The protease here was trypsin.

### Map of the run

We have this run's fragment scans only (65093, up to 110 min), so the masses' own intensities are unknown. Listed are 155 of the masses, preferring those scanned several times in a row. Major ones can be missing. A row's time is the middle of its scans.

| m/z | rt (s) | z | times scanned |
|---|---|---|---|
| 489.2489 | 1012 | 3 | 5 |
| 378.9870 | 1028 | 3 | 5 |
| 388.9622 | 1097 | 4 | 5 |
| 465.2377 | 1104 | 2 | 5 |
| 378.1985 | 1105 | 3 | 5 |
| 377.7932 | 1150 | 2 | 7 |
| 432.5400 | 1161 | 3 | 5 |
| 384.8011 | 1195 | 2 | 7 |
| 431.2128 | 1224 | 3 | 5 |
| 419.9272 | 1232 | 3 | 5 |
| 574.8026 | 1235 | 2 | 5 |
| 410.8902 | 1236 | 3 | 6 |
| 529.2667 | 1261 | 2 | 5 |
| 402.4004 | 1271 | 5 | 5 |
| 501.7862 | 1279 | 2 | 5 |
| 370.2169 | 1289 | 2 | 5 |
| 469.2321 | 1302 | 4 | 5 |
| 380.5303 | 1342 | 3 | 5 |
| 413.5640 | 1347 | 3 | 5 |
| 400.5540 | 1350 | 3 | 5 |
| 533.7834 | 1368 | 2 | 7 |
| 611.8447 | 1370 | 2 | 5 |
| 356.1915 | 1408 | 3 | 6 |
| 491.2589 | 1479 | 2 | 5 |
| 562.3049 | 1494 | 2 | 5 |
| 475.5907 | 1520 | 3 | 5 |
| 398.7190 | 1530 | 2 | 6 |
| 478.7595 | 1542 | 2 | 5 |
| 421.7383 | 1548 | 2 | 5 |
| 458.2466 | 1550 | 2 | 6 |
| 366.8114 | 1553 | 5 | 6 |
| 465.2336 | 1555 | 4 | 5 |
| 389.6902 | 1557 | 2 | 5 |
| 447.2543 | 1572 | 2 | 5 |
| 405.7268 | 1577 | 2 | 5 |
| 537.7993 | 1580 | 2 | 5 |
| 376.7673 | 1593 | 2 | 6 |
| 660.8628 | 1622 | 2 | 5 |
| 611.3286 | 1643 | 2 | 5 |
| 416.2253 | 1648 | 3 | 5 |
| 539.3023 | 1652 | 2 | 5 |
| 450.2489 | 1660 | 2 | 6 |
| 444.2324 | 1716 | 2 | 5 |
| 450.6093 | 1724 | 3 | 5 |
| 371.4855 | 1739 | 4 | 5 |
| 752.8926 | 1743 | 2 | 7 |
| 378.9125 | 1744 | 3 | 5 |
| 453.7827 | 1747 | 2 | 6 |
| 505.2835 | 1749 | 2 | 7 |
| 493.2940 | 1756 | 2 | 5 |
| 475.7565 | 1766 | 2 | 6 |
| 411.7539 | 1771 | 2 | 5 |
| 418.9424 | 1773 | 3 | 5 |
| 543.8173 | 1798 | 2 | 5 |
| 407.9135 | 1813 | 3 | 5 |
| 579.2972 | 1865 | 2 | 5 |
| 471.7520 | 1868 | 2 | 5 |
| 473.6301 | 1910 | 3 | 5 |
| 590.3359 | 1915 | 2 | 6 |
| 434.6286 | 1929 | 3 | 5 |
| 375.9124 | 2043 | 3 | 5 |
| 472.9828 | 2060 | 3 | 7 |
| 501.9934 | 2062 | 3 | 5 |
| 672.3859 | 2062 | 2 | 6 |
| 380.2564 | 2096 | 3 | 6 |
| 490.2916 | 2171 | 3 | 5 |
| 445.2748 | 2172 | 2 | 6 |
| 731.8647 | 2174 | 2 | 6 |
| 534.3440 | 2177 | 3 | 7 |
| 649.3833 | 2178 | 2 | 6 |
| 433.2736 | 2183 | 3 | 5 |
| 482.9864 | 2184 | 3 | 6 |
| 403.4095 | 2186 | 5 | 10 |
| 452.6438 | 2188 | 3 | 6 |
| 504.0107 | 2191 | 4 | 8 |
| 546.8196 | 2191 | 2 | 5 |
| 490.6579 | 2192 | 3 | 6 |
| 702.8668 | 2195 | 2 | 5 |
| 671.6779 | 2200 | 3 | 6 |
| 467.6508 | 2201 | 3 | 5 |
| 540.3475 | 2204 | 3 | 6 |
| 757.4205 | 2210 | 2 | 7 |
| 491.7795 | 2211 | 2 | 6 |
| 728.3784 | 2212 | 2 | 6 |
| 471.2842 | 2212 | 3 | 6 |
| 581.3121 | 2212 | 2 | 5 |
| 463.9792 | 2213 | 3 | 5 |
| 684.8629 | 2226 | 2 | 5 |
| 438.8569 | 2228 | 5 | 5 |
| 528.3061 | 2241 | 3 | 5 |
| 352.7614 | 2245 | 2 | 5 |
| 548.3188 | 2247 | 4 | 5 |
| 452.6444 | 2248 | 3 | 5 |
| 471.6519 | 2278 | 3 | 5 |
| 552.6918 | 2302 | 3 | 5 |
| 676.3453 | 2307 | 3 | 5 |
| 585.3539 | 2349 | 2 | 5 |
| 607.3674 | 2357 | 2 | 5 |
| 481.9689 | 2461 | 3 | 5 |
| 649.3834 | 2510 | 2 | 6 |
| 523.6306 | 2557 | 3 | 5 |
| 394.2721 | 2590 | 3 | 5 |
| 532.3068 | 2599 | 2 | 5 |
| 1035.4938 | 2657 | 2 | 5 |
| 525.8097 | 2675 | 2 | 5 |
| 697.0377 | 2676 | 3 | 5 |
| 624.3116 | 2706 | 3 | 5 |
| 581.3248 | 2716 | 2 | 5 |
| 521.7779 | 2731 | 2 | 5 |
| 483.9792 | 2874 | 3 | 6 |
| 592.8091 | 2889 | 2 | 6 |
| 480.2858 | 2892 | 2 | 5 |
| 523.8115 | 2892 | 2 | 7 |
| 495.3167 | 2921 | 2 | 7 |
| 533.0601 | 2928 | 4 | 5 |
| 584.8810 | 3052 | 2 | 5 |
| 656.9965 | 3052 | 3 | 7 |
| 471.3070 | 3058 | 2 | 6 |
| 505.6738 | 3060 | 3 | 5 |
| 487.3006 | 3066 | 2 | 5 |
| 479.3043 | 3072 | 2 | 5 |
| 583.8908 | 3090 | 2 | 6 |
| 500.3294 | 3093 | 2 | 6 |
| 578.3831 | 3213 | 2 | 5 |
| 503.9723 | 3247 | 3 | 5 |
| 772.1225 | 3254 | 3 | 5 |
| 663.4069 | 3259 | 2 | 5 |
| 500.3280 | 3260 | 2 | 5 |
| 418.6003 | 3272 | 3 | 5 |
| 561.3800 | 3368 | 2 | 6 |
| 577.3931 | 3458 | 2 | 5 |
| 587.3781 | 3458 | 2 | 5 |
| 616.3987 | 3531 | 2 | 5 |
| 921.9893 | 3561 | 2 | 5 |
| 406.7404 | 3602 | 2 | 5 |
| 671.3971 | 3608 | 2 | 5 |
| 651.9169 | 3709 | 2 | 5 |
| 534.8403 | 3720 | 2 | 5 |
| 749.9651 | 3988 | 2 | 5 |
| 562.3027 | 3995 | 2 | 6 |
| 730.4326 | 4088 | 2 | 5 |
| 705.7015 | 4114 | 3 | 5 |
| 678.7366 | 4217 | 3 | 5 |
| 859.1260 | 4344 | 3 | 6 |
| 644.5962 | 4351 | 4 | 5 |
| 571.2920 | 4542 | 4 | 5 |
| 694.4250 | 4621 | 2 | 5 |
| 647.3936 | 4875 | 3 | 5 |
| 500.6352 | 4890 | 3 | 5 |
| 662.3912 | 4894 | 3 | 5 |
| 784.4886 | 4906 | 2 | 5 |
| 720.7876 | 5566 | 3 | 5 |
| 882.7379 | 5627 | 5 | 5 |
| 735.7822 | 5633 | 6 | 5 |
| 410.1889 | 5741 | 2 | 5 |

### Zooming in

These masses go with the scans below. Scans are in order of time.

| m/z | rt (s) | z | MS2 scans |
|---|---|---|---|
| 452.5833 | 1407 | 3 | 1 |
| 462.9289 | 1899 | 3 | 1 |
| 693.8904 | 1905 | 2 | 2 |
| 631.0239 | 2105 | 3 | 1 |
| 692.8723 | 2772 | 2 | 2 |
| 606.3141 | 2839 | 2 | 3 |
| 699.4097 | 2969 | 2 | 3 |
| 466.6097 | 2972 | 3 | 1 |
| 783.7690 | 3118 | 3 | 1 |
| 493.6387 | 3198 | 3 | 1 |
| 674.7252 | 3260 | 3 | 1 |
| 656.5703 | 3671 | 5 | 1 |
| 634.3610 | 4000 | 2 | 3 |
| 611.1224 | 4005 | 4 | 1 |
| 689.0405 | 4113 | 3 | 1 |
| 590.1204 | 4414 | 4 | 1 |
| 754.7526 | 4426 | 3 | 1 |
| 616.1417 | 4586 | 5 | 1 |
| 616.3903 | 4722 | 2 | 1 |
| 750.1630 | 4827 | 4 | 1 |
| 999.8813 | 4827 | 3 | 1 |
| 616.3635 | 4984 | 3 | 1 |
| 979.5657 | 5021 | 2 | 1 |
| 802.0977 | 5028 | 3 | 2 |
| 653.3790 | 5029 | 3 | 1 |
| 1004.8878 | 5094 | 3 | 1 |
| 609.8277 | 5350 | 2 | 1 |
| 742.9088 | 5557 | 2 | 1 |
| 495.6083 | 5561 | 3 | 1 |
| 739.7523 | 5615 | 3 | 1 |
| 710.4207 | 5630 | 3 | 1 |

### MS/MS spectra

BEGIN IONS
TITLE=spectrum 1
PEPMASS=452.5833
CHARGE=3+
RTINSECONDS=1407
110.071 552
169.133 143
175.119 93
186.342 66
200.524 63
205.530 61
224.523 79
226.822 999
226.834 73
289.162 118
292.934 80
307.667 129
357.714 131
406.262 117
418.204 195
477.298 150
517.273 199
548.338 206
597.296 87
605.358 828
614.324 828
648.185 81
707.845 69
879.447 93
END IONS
Candidates, best first:
#1 [TMTpro]-TAAGHPVEGGR | very strong
Peak annotations: y_1 +R 175.119 | y_3 +GG 289.162 | y_4 +E 418.204 | y_5 +V 517.273 | y_6 +P 614.324 | y_6++ 307.667 | y_9 +AGH 879.447 | b_1 +[TMTpro]-T 406.262 | b_2 +A 477.298 | b_3 +A 548.338 | b_4 +G 605.358 | y_6-NH3 597.296 | imm(H) 110.071

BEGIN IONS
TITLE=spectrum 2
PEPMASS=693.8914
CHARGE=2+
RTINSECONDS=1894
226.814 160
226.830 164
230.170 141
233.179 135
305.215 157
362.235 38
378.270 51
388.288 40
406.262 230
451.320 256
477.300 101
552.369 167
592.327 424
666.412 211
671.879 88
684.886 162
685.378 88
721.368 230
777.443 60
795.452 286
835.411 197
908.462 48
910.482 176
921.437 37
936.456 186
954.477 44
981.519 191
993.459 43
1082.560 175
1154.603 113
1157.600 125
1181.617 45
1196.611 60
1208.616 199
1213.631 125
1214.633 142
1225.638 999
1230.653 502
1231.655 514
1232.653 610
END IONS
Candidates, best first:
#1 [TMTpro]-TADENTK[TMTpro] | very strong
Peak annotations: y_1 +K[TMTpro] 451.320 | y_2 +T 552.369 | y_3 +N 666.412 | y_4 +E 795.452 | y_5 +D 910.482 | y_6 +A 981.519 | b_1 +[TMTpro]-T 406.262 | b_2 +A 477.300 | b_3 +D 592.327 | b_4 +E 721.368 | b_5 +N 835.411 | b_6 +T 936.456 | y_4-H2O 777.443 | a_1 378.270 | a_6 908.462 | parent-H2O++ 684.886 | parent-NH3++ 685.378 | tag ion 305.215

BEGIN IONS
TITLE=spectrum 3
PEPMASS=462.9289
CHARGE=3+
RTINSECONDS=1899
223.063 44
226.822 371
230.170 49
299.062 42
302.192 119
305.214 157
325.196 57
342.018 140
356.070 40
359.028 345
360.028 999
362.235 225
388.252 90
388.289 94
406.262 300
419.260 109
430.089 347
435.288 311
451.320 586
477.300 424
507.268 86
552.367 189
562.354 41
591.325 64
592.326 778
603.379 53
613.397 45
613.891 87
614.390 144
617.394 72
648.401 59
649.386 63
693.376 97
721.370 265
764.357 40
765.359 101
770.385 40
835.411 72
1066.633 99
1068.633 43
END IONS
Same neutral mass as scan 2, at another charge and at about the same time. Recurring here: scan 2's b_1, b_2, b_3, b_4, b_5, y_1 and y_2.
Candidates, best first:
#1 [TMTpro]-TADENTK[TMTpro] | very strong
Peak annotations: y_1 +K[TMTpro] 451.320 | y_2 +T 552.367 | b_1 +[TMTpro]-T 406.262 | b_2 +A 477.300 | b_3 +D 592.326 | b_4 +E 721.370 | b_5 +N 835.411 | y_3-H2O 648.401 | y_3-NH3 649.386 | y_3-NH3++ 325.196 | a_4 693.376 | tag ion 305.214

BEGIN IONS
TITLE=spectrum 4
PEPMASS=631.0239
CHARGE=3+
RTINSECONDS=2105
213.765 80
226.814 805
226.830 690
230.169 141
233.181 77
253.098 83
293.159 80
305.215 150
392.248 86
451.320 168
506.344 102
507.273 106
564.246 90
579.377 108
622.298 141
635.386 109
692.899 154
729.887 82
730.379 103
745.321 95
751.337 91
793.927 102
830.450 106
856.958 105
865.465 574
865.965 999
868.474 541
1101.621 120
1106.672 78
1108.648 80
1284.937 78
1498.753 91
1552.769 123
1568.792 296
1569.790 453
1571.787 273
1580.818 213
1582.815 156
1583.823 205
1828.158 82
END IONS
Candidates, best first:
#1 [TMTpro]-SDDEEK[TMTpro]QK[TMTpro] | strong
Peak annotations: y_1 +K[TMTpro] 451.320 | y_2 +Q 579.377 | y_3++ +K[TMTpro] 506.344 | y_5++ +EE 635.386 | y_6++ +D 692.899 | b_1 +[TMTpro]-S 392.248 | b_2 +D 507.273 | b_3 +D 622.298 | b_4 +E 751.337 | tag ion 305.215

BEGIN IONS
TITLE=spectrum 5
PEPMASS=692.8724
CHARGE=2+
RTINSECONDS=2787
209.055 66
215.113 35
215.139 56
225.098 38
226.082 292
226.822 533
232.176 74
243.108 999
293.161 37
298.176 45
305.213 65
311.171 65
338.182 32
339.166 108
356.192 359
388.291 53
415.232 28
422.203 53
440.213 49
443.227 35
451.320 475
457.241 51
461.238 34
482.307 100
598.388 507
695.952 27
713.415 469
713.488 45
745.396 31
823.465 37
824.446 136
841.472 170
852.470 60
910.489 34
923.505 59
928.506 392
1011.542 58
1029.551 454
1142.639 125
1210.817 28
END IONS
Candidates, best first:
#1 NQITSQDFK[TMTpro] | very strong
Peak annotations: y_1 +K[TMTpro] 451.320 | y_2 +F 598.388 | y_3 +D 713.415 | y_4 +Q 841.472 | y_5 +S 928.506 | y_6 +T 1029.551 | y_7 +I 1142.639 | b_2 +NQ 243.108 | b_3 +I 356.192 | b_4 +T 457.241 | y_4-H2O 823.465 | y_4-NH3 824.446 | y_5-H2O 910.489 | y_6-H2O 1011.542 | b_2-H2O 225.098 | b_2-NH3 226.082 | b_3-H2O 338.182 | b_3-NH3 339.166 | b_4-NH3 440.213 | a_2 215.113 | IT internal 215.139 | tag ion 305.213

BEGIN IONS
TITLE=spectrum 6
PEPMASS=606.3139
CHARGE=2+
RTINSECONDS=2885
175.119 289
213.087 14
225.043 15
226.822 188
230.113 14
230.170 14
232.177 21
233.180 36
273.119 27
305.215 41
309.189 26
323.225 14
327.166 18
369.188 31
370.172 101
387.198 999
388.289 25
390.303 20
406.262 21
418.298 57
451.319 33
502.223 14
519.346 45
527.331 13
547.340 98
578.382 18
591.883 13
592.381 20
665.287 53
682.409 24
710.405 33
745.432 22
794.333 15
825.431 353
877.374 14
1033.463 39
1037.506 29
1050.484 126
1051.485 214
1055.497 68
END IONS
Candidates, best first:
#1 [TMTpro]-LEYDPN[Deamidated]R | weak
#2 [TMTpro]-IEYDPN[Deamidated]R | weak
Peak annotations, assuming the first: y_1 +R 175.119 | y_3 +PN[Deamidated] 387.198 | y_4 +D 502.223 | y_5 +Y 665.287 | y_6 +E 794.333 | b_1 +[TMTpro]-L 418.298 | b_2 +E 547.340 | b_3 +Y 710.405 | b_4 +D 825.431 | b_6 +PN[Deamidated] 1037.506 | y_2-NH3 273.119 | y_3-H2O 369.188 | y_3-NH3 370.172 | a_1 390.303 | a_2 519.346 | a_3 682.409 | DP internal 213.087 | tag ion 305.215

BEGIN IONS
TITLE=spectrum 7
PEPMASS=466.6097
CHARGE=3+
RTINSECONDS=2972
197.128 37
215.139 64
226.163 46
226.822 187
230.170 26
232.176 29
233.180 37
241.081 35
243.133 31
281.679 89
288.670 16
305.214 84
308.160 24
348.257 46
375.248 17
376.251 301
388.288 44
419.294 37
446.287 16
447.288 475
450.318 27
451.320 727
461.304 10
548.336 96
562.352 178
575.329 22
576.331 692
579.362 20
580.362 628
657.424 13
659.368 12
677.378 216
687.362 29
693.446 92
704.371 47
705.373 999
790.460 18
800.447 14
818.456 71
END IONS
Candidates, best first:
#1 [TMTpro]-AAEELEK[TMTpro] | very strong
Peak annotations: y_1 +K[TMTpro] 451.320 | y_1++ 226.163 | y_2 +E 580.362 | y_3 +L 693.446 | b_1 +[TMTpro]-A 376.251 | b_2 +A 447.288 | b_3 +E 576.331 | b_4 +E 705.373 | b_5 +L 818.456 | y_2-H2O 562.352 | y_2-H2O++ 281.679 | b_4-H2O 687.362 | b_5-H2O 800.447 | a_1 348.257 | a_2 419.294 | a_3 548.336 | a_4 677.378 | a_5 790.460 | EL-CO internal 215.139 | EL internal 243.133 | tag ion 305.214

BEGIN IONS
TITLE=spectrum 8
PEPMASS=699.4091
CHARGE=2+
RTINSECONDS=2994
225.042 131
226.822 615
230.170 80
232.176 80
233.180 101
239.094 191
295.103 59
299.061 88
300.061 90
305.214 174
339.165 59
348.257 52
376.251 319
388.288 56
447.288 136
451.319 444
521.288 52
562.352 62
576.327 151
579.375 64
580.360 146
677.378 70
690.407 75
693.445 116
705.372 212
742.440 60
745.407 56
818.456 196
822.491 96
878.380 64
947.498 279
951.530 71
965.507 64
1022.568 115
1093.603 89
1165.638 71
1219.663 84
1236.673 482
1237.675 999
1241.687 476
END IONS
The same neutral mass as scan 7, at another charge and at about the same time. Recurring here: that scan's b_1, b_2, b_3, b_4, b_5, y_1, y_2 and y_3.
Candidates, best first:
#1 [TMTpro]-AAEELEK[TMTpro] | very strong
Peak annotations: y_1 +K[TMTpro] 451.319 | y_2 +E 580.360 | y_3 +L 693.445 | y_4 +E 822.491 | y_5 +E 951.530 | y_6 +A 1022.568 | b_1 +[TMTpro]-A 376.251 | b_2 +A 447.288 | b_3 +E 576.327 | b_4 +E 705.372 | b_5 +L 818.456 | b_6 +E 947.498 | y_2-H2O 562.352 | a_1 348.257 | a_4 677.378 | parent-H2O++ 690.407 | tag ion 305.214

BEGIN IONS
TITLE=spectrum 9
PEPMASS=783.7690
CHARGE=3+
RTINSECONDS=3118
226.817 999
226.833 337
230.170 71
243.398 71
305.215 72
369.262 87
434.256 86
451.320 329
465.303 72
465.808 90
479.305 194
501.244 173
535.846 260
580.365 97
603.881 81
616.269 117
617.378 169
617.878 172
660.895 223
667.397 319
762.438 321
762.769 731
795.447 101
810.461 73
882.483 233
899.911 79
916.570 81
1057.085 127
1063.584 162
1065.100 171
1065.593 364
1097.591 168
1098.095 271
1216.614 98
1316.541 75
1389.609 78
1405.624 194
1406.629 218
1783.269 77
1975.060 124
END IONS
Candidates, best first:
#1 [TMTpro]-K[TMTpro]GYLYSM[Oxidation]SQSEK[TMTpro] | very strong
Peak annotations: y_1 +K[TMTpro] 451.320 | y_2 +E 580.365 | y_3 +S 667.397 | y_4 +Q 795.447 | y_5 +S 882.483 | b_1++ +[TMTpro]-K[TMTpro] 369.262 | b_3++ +GY 479.305 | b_4++ +L 535.846 | b_5++ +Y 617.378 | b_6++ +S 660.895 | parent-CH4SO+++ 762.438 | tag ion 305.215 | b_5++ isotope 617.878 | parent-CH4SO+++ isotope 762.769

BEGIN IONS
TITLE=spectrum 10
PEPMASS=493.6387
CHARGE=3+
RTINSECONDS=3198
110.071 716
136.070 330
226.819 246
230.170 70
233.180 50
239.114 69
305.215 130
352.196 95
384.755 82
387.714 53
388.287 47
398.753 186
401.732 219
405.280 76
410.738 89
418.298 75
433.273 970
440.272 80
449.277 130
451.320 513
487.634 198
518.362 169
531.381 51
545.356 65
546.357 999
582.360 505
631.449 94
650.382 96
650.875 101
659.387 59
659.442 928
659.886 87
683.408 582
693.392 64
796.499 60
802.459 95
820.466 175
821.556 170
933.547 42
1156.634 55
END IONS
Candidates, best first:
#1 [TMTpro]-QILHTMK[TMTpro] | very strong
Peak annotations: y_1 +K[TMTpro] 451.320 | y_2 +M 582.360 | y_3 +T 683.408 | y_4 +H 820.466 | y_4++ 410.738 | y_5 +L 933.547 | b_1 +[TMTpro]-Q 433.273 | b_2 +I 546.357 | b_3 +L 659.442 | b_4 +H 796.499 | b_4++ 398.753 | b_5++ +T 449.277 | y_4-H2O 802.459 | y_4-H2O++ 401.732 | b_5-H2O++ 440.272 | a_1 405.280 | a_2 518.362 | a_3 631.449 | parent-H2O+++ 487.634 | HT internal 239.114 | LHT internal 352.196 | imm(H) 110.071 | tag ion 305.215

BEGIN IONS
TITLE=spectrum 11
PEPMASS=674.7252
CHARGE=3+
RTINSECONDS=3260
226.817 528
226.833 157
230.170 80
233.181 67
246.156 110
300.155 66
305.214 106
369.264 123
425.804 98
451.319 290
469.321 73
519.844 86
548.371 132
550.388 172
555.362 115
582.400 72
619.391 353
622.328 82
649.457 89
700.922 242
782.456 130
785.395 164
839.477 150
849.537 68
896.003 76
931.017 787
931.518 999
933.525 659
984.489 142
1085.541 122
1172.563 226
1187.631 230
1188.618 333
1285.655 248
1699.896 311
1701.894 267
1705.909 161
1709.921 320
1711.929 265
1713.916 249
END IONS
Candidates, best first:
#1 [TMTpro]-K[TMTpro]LSTAQYYNVAR | very strong
Peak annotations: y_2 +AR 246.156 | y_5 +YNV 622.328 | y_6 +Y 785.395 | y_8 +AQ 984.489 | y_9 +T 1085.541 | y_10 +S 1172.563 | y_11 +L 1285.655 | b_1++ +[TMTpro]-K[TMTpro] 369.264 | b_2++ +L 425.804 | b_3++ +S 469.321 | b_4++ +T 519.844 | b_5++ +A 555.362 | b_6++ +Q 619.391 | b_7++ +Y 700.922 | b_8++ +Y 782.456 | b_9++ +N 839.477 | tag ion 305.214

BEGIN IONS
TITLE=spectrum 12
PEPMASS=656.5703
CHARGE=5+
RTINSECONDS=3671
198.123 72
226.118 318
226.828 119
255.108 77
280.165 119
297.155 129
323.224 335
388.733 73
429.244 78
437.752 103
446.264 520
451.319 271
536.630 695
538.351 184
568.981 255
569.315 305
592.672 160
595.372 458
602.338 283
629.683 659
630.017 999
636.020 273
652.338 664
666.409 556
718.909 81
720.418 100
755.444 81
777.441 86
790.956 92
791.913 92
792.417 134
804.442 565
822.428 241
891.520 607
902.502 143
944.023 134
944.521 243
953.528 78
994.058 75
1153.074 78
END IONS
Candidates, best first: no reliable match

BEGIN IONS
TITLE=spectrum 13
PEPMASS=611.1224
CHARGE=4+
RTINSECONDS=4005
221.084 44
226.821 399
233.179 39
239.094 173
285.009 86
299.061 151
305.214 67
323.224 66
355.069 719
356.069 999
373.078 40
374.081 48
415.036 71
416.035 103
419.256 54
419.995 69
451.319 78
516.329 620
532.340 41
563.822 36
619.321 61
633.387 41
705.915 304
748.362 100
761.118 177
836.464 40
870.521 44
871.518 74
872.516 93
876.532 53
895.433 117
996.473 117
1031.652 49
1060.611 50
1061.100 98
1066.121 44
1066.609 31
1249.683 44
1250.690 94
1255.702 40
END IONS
Candidates, best first:
#1 [TMTpro]-NLTMVK[TMTpro]DPLVK[TMTpro]DR | weak
Peak annotations: y_6 1031.652 | y_6++ 516.329 | b_1 +[TMTpro]-N 419.256 | b_2 +L 532.340 | b_3 +T 633.387 | b_7++ 705.915 | tag ion 305.214

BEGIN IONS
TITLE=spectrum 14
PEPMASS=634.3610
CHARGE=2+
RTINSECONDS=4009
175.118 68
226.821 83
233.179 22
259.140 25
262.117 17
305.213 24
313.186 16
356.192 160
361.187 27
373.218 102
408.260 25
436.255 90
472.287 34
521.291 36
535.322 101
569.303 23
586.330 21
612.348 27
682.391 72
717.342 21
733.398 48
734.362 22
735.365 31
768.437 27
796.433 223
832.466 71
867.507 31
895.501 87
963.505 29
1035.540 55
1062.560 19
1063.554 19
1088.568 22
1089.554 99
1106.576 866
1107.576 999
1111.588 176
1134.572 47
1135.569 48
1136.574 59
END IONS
Candidates, best first:
#1 [TMTpro]-MVFNVPTR | very strong
Peak annotations: y_1 +R 175.118 | y_3 +PT 373.218 | y_4 +V 472.287 | y_5 +N 586.330 | y_6 +F 733.398 | y_7 +V 832.466 | b_1 +[TMTpro]-M 436.255 | b_2 +V 535.322 | b_3 +F 682.391 | b_4 +N 796.433 | b_5 +V 895.501 | y_2-NH3 259.140 | y_3-NH3 356.192 | y_5-NH3 569.303 | a_1 408.260 | a_4 768.437 | a_5 867.507 | VFN internal 361.187 | tag ion 305.213

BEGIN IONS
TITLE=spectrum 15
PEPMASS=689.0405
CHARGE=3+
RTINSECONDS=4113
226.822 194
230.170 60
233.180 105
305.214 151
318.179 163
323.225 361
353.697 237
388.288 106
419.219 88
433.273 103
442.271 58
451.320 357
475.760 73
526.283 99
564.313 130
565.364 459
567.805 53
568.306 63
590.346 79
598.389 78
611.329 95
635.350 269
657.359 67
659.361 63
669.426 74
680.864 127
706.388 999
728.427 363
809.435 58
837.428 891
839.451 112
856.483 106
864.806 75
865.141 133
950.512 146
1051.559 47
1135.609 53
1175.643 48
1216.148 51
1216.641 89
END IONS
Candidates, best first:
#1 [TMTpro]-QMAAMITSAQYNK[TMTpro] | very strong
Peak annotations: y_1 +K[TMTpro] 451.320 | y_2 +N 565.364 | y_3 +Y 728.427 | y_4 +Q 856.483 | b_1 +[TMTpro]-Q 433.273 | b_2 +M 564.313 | b_3 +A 635.350 | b_4 +A 706.388 | b_5 +M 837.428 | b_6 +I 950.512 | b_7 +T 1051.559 | y_4-NH3 839.451 | a_5 809.435 | tag ion 305.214

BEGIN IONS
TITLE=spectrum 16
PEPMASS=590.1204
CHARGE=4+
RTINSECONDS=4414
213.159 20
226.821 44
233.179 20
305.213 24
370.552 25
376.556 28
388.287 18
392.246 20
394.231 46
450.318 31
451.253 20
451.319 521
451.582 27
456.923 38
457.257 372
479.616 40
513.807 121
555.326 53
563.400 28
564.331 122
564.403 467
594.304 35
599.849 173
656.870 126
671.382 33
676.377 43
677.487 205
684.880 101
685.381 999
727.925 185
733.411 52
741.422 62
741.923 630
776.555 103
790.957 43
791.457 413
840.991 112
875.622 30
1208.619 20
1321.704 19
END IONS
Candidates, best first:
#1 [TMTpro]-SSDK[TMTpro]TANGIVVLIK[TMTpro] | very strong
Peak annotations: y_1 +K[TMTpro] 451.319 | y_2 +I 564.403 | y_3 +L 677.487 | y_4 +V 776.555 | y_5 +V 875.622 | b_1 +[TMTpro]-S 392.246 | b_3 +SD 594.304 | b_4++ +K[TMTpro] 513.807 | b_5++ +T 564.331 | b_6++ +A 599.849 | b_7++ +N 656.870 | b_8++ +G 685.381 | b_9++ +I 741.923 | b_10++ +V 791.457 | b_11++ +V 840.991 | b_5-H2O++ 555.326 | b_8-H2O++ 676.377 | b_9-NH3++ 733.411 | IV internal 213.159 | tag ion 305.213

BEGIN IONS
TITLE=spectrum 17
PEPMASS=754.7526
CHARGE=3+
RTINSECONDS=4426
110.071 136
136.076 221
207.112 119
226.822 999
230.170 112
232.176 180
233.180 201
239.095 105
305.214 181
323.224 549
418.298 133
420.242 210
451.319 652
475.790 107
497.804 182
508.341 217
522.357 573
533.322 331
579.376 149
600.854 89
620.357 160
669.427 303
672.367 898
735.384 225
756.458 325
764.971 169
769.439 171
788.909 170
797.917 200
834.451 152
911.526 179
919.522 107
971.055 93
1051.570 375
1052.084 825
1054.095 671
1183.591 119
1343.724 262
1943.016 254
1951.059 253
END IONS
Candidates, best first:
#1 [TMTpro]-RFATITAYDYSFAK[TMTpro] | very strong
Peak annotations: y_1 +K[TMTpro] 451.319 | y_2 +A 522.357 | y_3 +F 669.427 | y_4 +S 756.458 | y_5 +Y 919.522 | b_6++ 497.804 | b_7++ +A 533.322 | b_9 +YD 1343.724 | b_9++ 672.367 | b_11-NH3++ 788.909 | imm(Y) 136.076 | tag ion 305.214

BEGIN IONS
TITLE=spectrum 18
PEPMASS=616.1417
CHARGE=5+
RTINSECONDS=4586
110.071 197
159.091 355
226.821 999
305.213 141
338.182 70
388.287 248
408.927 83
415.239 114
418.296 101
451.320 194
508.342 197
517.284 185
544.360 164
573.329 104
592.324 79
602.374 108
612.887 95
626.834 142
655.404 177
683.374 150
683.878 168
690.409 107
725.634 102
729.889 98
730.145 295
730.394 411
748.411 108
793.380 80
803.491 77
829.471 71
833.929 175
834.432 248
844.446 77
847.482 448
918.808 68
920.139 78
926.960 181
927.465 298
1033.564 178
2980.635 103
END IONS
Candidates, best first:
#1 [TMTpro]-YTRPEMGLLWDADHK[TMTpro]FGK[TMTpro] | strong
Peak annotations: y_1 +K[TMTpro] 451.320 | y_2 +G 508.342 | y_3 +F 655.404 | y_4++ +K[TMTpro] 544.360 | y_5++ +H 612.887 | y_5+++ 408.927 | b_8++ 626.834 | b_9++ +L 683.374 | b_11++ +WD 833.929 | b_13++ +AD 926.960 | imm(H) 110.071 | imm(W) 159.091 | tag ion 305.213 | b_9++ isotope 683.878 | b_11++ isotope 834.432 | b_13++ isotope 927.465

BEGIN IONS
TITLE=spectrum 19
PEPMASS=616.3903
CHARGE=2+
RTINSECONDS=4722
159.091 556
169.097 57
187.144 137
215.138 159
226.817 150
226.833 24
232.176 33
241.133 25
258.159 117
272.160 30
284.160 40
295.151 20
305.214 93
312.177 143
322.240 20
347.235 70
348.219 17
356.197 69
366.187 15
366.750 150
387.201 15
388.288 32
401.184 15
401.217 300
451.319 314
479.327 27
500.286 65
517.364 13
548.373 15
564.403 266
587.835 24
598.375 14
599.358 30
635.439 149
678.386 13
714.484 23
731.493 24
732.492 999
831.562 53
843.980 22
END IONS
Candidates, best first:
#1 TLWVPALK[TMTpro] | very strong
Peak annotations: y_1 +K[TMTpro] 451.319 | y_2 +L 564.403 | y_3 +A 635.439 | y_4 +P 732.492 | y_4++ 366.750 | y_5 +V 831.562 | b_2 +TL 215.138 | b_3 +W 401.217 | b_4 +V 500.286 | y_4-H2O 714.484 | a_2 187.144 | PA internal 169.097 | imm(W) 159.091 | tag ion 305.214

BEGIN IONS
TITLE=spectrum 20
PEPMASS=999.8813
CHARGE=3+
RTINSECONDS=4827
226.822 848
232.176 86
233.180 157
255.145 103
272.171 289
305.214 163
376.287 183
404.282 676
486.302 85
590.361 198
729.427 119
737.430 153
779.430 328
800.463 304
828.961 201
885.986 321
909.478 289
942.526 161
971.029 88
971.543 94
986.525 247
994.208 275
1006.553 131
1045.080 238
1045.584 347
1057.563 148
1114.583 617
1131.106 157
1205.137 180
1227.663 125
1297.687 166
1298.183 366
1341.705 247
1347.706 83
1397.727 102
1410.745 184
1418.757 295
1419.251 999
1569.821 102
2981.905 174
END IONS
Candidates, best first:
#1 [TMTpro]-VWFGDK[TMTpro]SEVNLGAGEAGSVTIPR | very strong
Peak annotations: y_2 +PR 272.171 | y_4 +TI 486.302 | y_7 +GSV 729.427 | y_8 +A 800.463 | y_10 +GE 986.525 | y_11 +A 1057.563 | y_12 +G 1114.583 | y_13 +L 1227.663 | y_14 +N 1341.705 | y_16 +EV 1569.821 | y_18++ +K[TMTpro]S 1045.080 | y_20++ +GD 1131.106 | y_22++ +WF 1297.687 | b_1 +[TMTpro]-V 404.282 | b_2 +W 590.361 | b_3 +F 737.430 | b_5 +GD 909.478 | b_8++ +K[TMTpro]SE 779.430 | b_9++ +V 828.961 | b_10++ +N 885.986 | b_11++ +L 942.526 | b_12++ +G 971.029 | b_13++ +A 1006.553 | y_2-NH3 255.145 | b_20-H2O++ 1298.183 | a_1 376.287 | parent-NH3+++ 994.208 | tag ion 305.214 | y_18++ isotope 1045.584

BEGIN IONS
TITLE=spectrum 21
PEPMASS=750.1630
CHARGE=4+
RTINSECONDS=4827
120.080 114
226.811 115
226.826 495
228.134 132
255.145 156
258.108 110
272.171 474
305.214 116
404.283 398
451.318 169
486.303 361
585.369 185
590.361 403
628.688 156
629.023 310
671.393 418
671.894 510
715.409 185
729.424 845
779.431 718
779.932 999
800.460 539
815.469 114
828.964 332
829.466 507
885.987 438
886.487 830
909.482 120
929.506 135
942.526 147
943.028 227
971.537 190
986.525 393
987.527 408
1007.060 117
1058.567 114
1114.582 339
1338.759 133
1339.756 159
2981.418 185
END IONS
The same neutral mass as scan 20, at another charge and at about the same time. Recurring here: scan 20's b_10++, b_11++, y_2, y_4, y_7, y_8, y_10 and y_12.
Candidates, best first:
#1 [TMTpro]-VWFGDK[TMTpro]SEVNLGAGEAGSVTIPR | very strong
Peak annotations: y_2 +PR 272.171 | y_4 +TI 486.303 | y_5 +V 585.369 | y_7 +GS 729.424 | y_8 +A 800.460 | y_9 +E 929.506 | y_10 +G 986.525 | y_12 +GA 1114.582 | b_1 +[TMTpro]-V 404.283 | b_2 +W 590.361 | b_5 +FGD 909.482 | b_6++ +K[TMTpro] 671.393 | b_8++ +SE 779.431 | b_9++ +V 828.964 | b_10++ +N 885.987 | b_11++ +L 942.526 | y_2-NH3 255.145 | NL internal 228.134 | AGE internal 258.108 | imm(F) 120.080 | tag ion 305.214 | b_6++ isotope 671.894 | b_8++ isotope 779.932 | b_9++ isotope 829.466 | b_10++ isotope 886.487 | b_11++ isotope 943.028 | y_10 isotope 987.527

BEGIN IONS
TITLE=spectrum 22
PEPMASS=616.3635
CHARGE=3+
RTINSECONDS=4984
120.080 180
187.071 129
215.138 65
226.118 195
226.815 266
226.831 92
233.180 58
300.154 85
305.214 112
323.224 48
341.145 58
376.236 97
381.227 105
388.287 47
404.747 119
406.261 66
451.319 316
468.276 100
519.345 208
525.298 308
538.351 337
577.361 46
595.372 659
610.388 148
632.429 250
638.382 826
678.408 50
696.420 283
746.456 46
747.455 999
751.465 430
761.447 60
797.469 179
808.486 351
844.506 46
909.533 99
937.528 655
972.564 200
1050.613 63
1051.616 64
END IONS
Candidates, best first:
#1 [TMTpro]-YGILGELTTGSK[TMTpro] | very strong
Peak annotations: y_1 +K[TMTpro] 451.319 | y_2 +S 538.351 | y_3 +G 595.372 | y_4 +T 696.420 | y_5 +T 797.469 | b_1 +[TMTpro]-Y 468.276 | b_2 +G 525.298 | b_3 +I 638.382 | b_4 +L 751.465 | b_5 +G 808.486 | b_6 +E 937.528 | b_7 +L 1050.613 | y_3-H2O 577.361 | y_4-H2O 678.408 | a_3 610.388 | a_6 909.533 | GE internal 187.071 | LT internal 215.138 | LGE internal 300.154 | tag ion 305.214 | b_7 isotope 1051.616

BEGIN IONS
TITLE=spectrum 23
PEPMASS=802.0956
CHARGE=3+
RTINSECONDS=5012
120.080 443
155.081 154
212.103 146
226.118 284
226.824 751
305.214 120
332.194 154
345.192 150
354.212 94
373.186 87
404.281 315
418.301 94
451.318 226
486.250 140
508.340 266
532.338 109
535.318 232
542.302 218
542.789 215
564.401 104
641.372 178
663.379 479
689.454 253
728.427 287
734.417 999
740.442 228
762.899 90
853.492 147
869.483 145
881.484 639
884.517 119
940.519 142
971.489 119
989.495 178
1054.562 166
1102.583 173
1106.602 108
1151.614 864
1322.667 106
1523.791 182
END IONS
Candidates, best first:
#1 [TMTpro]-VMQAFPGAFPNAEVVGNPVR | very strong
Peak annotations: y_5 542.302 | y_6 +V 641.372 | y_7 +V 740.442 | y_8 +E 869.483 | y_9 +A 940.519 | y_10 +N 1054.562 | y_11 +P 1151.614 | y_15 1523.791 | b_1 +[TMTpro]-V 404.281 | b_2 +M 535.318 | b_3 +Q 663.379 | b_4 +A 734.417 | b_5 +F 881.484 | b_8 +PGA 1106.602 | y_3-NH3 354.212 | a_5 853.492 | PG internal 155.081 | PN internal 212.103 | PGA internal 226.118 | AFPG internal 373.186 | imm(F) 120.080 | tag ion 305.214

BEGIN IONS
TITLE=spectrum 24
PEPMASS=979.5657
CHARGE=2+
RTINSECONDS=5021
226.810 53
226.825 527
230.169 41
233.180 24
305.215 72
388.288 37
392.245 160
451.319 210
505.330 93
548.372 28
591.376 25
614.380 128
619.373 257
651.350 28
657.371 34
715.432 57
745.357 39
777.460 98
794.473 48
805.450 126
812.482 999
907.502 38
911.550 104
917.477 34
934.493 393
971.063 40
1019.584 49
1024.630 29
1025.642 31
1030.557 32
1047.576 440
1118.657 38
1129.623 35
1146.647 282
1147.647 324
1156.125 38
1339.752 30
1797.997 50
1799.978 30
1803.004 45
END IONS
Candidates, best first:
#1 [TMTpro]-SLNWELVPTYK[TMTpro] | very strong
Peak annotations: y_1 +K[TMTpro] 451.319 | y_2 +Y 614.380 | y_3 +T 715.432 | y_4 +P 812.482 | y_5 +V 911.550 | y_6 +L 1024.630 | y_8 +WE 1339.752 | b_1 +[TMTpro]-S 392.245 | b_2 +L 505.330 | b_3 +N 619.373 | b_4 +W 805.450 | b_5 +E 934.493 | b_6 +L 1047.576 | b_7 +V 1146.647 | y_4-H2O 794.473 | b_6-NH3 1030.557 | b_7-NH3 1129.623 | a_3 591.376 | a_4 777.460 | a_6 1019.584 | a_7 1118.657 | tag ion 305.215 | y_6 isotope 1025.642 | b_7 isotope 1147.647

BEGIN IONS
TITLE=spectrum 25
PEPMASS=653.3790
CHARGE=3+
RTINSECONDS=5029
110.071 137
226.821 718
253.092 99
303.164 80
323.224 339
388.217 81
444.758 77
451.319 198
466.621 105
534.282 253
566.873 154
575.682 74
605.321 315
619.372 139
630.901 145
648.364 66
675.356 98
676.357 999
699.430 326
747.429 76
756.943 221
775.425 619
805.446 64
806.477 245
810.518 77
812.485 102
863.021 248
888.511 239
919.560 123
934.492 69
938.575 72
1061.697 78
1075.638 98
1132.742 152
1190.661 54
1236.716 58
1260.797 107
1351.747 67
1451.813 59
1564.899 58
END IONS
The same neutral mass as scan 24, in a different charge state and at about the same time. Shared peaks include that scan's b_3, b_4, b_5, y_1 and y_4.
Candidates, best first:
#1 [TMTpro]-SLNWELVPTYK[TMTpro] | very strong
Peak annotations: y_1 +K[TMTpro] 451.319 | y_4 +PTY 812.485 | b_3 +[TMTpro]-SLN 619.372 | b_4 +W 805.446 | b_5 +E 934.492 | y_10-NH3++ 775.425

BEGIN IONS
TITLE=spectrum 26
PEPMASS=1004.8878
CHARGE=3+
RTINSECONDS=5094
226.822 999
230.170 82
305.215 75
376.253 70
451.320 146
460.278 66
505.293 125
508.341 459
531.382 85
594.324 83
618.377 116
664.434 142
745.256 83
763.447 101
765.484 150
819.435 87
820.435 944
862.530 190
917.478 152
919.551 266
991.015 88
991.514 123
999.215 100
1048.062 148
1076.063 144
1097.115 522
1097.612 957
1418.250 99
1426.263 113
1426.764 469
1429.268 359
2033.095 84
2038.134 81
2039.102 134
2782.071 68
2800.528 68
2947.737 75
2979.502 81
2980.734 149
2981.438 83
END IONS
Candidates, best first:
#1 [TMTpro]-AEISDPNRPIGTFMFLGPTGVGK[TMTpro] | very strong
Peak annotations: y_1 +K[TMTpro] 451.320 | y_2 +G 508.341 | y_4 +GV 664.434 | y_5 +T 765.484 | y_6 +P 862.530 | y_7 +G 919.551 | y_7++ 460.278 | y_18++ 1097.115 | b_1 +[TMTpro]-A 376.253 | b_2 +E 505.293 | b_3 +I 618.377 | b_5 +SD 820.435 | b_6 +P 917.478 | b_8++ +NR 594.324 | b_15++ 991.015 | b_17++ +LG 1076.063 | parent-NH3+++ 999.215 | tag ion 305.215 | b_15++ isotope 991.514 | y_18++ isotope 1097.612

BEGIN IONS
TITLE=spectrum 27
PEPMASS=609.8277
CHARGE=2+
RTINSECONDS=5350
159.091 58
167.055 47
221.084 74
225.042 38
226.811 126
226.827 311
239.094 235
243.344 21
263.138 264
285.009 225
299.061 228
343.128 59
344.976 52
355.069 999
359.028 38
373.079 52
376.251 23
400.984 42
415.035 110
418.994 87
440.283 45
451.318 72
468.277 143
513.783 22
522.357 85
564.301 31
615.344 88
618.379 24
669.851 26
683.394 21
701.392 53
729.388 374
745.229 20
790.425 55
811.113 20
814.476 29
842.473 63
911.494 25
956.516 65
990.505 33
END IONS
Candidates, best first:
#1 [TMTpro]-YFNINPF | strong
Peak annotations: y_2 +PF 263.138 | b_1 +[TMTpro]-Y 468.277 | b_2 +F 615.344 | b_3 +N 729.388 | b_4 +I 842.473 | b_5 +N 956.516 | a_1 440.283 | a_3 701.392 | a_4 814.476

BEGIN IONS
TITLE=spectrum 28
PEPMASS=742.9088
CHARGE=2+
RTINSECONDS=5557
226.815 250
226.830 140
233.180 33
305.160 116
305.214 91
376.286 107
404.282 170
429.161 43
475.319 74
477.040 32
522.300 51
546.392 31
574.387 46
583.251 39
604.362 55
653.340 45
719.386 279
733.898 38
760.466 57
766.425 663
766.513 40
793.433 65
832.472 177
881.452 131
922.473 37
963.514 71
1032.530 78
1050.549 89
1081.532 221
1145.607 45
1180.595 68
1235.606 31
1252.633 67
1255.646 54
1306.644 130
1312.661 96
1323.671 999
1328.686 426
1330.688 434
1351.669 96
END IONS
Candidates, best first:
#1 [TMTpro]-VAEDLMSLFR | very strong
Peak annotations: y_4 522.300 | y_5 +M 653.340 | y_6 +L 766.425 | y_7 +D 881.452 | y_9 +AE 1081.532 | b_1 +[TMTpro]-V 404.282 | b_2 +A 475.319 | b_3 +E 604.362 | b_4 +D 719.386 | b_5 +L 832.472 | b_6 +M 963.514 | b_7 +S 1050.549 | y_2-NH3 305.160 | b_7-H2O 1032.530 | b_8-H2O 1145.607 | a_1 376.286 | parent-H2O++ 733.898 | tag ion 305.214

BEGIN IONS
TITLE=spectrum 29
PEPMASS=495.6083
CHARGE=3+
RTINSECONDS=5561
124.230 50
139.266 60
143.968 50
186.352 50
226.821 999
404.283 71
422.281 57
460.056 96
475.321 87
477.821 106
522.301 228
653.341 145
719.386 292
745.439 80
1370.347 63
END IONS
Same neutral mass as scan 28, at another charge and at about the same time. Recurring here: scan 28's b_1, b_2, b_4, y_4 and y_5.
Candidates, best first:
#1 [TMTpro]-VAEDLMSLFR | very strong
Peak annotations: y_4 522.301 | y_5 +M 653.341 | b_1 +[TMTpro]-V 404.283 | b_2 +A 475.321 | b_4 +ED 719.386

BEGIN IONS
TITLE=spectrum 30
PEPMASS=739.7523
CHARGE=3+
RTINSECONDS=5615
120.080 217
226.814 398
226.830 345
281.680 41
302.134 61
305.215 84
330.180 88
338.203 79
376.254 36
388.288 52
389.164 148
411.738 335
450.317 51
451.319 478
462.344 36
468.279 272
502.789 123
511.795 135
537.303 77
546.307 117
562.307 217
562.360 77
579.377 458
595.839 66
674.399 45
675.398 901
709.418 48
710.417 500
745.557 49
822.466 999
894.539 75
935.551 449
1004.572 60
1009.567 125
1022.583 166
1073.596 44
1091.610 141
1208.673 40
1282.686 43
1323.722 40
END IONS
Candidates, best first:
#1 [TMTpro]-AGEIFISSVDALMQK[TMTpro] | very strong
Peak annotations: y_1 +K[TMTpro] 451.319 | y_2 +Q 579.377 | y_3 +M 710.417 | y_5 +AL 894.539 | y_6 +D 1009.567 | y_9 +SSV 1282.686 | b_1 +[TMTpro]-A 376.254 | b_4 +GEI 675.398 | b_5 +F 822.466 | b_6 +I 935.551 | b_7 +S 1022.583 | b_9 +SV 1208.673 | y_2-NH3++ 281.680 | y_7-NH3++ 546.307 | b_7-H2O 1004.572 | b_8-H2O 1091.610 | SVD internal 302.134 | SSVD internal 389.164 | imm(F) 120.080 | tag ion 305.215

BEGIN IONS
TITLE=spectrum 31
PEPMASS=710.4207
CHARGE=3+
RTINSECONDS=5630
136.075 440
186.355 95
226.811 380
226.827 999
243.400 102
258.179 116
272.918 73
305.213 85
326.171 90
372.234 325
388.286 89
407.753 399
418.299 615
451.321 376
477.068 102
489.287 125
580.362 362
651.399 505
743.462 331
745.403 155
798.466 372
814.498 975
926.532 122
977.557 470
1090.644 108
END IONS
Candidates, best first:
#1 [TMTpro]-IPVEAYILQFAEK[TMTpro] | very strong
Peak annotations: y_1 +K[TMTpro] 451.321 | y_2 +E 580.362 | y_3 +A 651.399 | y_4 +F 798.466 | y_5 +Q 926.532 | b_1 +[TMTpro]-I 418.299 | b_4 +PVE 743.462 | b_5 +A 814.498 | b_6 +Y 977.557 | b_7 +I 1090.644 | PVE internal 326.171 | imm(Y) 136.075 | tag ion 305.213

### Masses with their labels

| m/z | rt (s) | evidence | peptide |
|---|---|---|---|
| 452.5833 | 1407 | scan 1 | [TMTpro]-TAAGHPVEGGR |
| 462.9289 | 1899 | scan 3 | [TMTpro]-TADENTK[TMTpro] |
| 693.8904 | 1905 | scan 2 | [TMTpro]-TADENTK[TMTpro] |
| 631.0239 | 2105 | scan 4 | [TMTpro]-SDDEEK[TMTpro]QK[TMTpro] |
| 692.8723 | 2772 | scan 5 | NQITSQDFK[TMTpro] |
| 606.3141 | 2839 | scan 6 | [TMTpro]-LEYDPN[Deamidated]R (I or L uncertain) |
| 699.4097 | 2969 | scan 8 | [TMTpro]-AAEELEK[TMTpro] |
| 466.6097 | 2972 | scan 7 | [TMTpro]-AAEELEK[TMTpro] |
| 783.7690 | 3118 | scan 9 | [TMTpro]-K[TMTpro]GYLYSM[Oxidation]SQSEK[TMTpro] |
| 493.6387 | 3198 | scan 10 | [TMTpro]-QILHTMK[TMTpro] |
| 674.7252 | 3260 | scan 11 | [TMTpro]-K[TMTpro]LSTAQYYNVAR |
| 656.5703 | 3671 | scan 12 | unknown |
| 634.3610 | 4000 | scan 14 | [TMTpro]-MVFNVPTR |
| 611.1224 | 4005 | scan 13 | [TMTpro]-NLTMVK[TMTpro]DPLVK[TMTpro]DR (uncertain) |
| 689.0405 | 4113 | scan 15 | [TMTpro]-QMAAMITSAQYNK[TMTpro] |
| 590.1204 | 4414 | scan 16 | [TMTpro]-SSDK[TMTpro]TANGIVVLIK[TMTpro] |
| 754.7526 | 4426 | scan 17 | [TMTpro]-RFATITAYDYSFAK[TMTpro] |
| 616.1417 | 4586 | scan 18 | [TMTpro]-YTRPEMGLLWDADHK[TMTpro]FGK[TMTpro] |
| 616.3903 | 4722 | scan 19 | TLWVPALK[TMTpro] |
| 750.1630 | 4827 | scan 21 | [TMTpro]-VWFGDK[TMTpro]SEVNLGAGEAGSVTIPR |
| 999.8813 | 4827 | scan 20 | [TMTpro]-VWFGDK[TMTpro]SEVNLGAGEAGSVTIPR |
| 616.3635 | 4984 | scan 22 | [TMTpro]-YGILGELTTGSK[TMTpro] |
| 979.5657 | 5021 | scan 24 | [TMTpro]-SLNWELVPTYK[TMTpro] |
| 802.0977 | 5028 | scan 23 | [TMTpro]-VMQAFPGAFPNAEVVGNPVR |
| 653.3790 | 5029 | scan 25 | [TMTpro]-SLNWELVPTYK[TMTpro] |
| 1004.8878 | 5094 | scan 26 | [TMTpro]-AEISDPNRPIGTFMFLGPTGVGK[TMTpro] |
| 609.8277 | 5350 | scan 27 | [TMTpro]-YFNINPF |
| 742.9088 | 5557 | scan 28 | [TMTpro]-VAEDLMSLFR |
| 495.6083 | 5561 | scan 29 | [TMTpro]-VAEDLMSLFR |
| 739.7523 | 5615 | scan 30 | [TMTpro]-AGEIFISSVDALMQK[TMTpro] |
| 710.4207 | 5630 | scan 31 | [TMTpro]-IPVEAYILQFAEK[TMTpro] |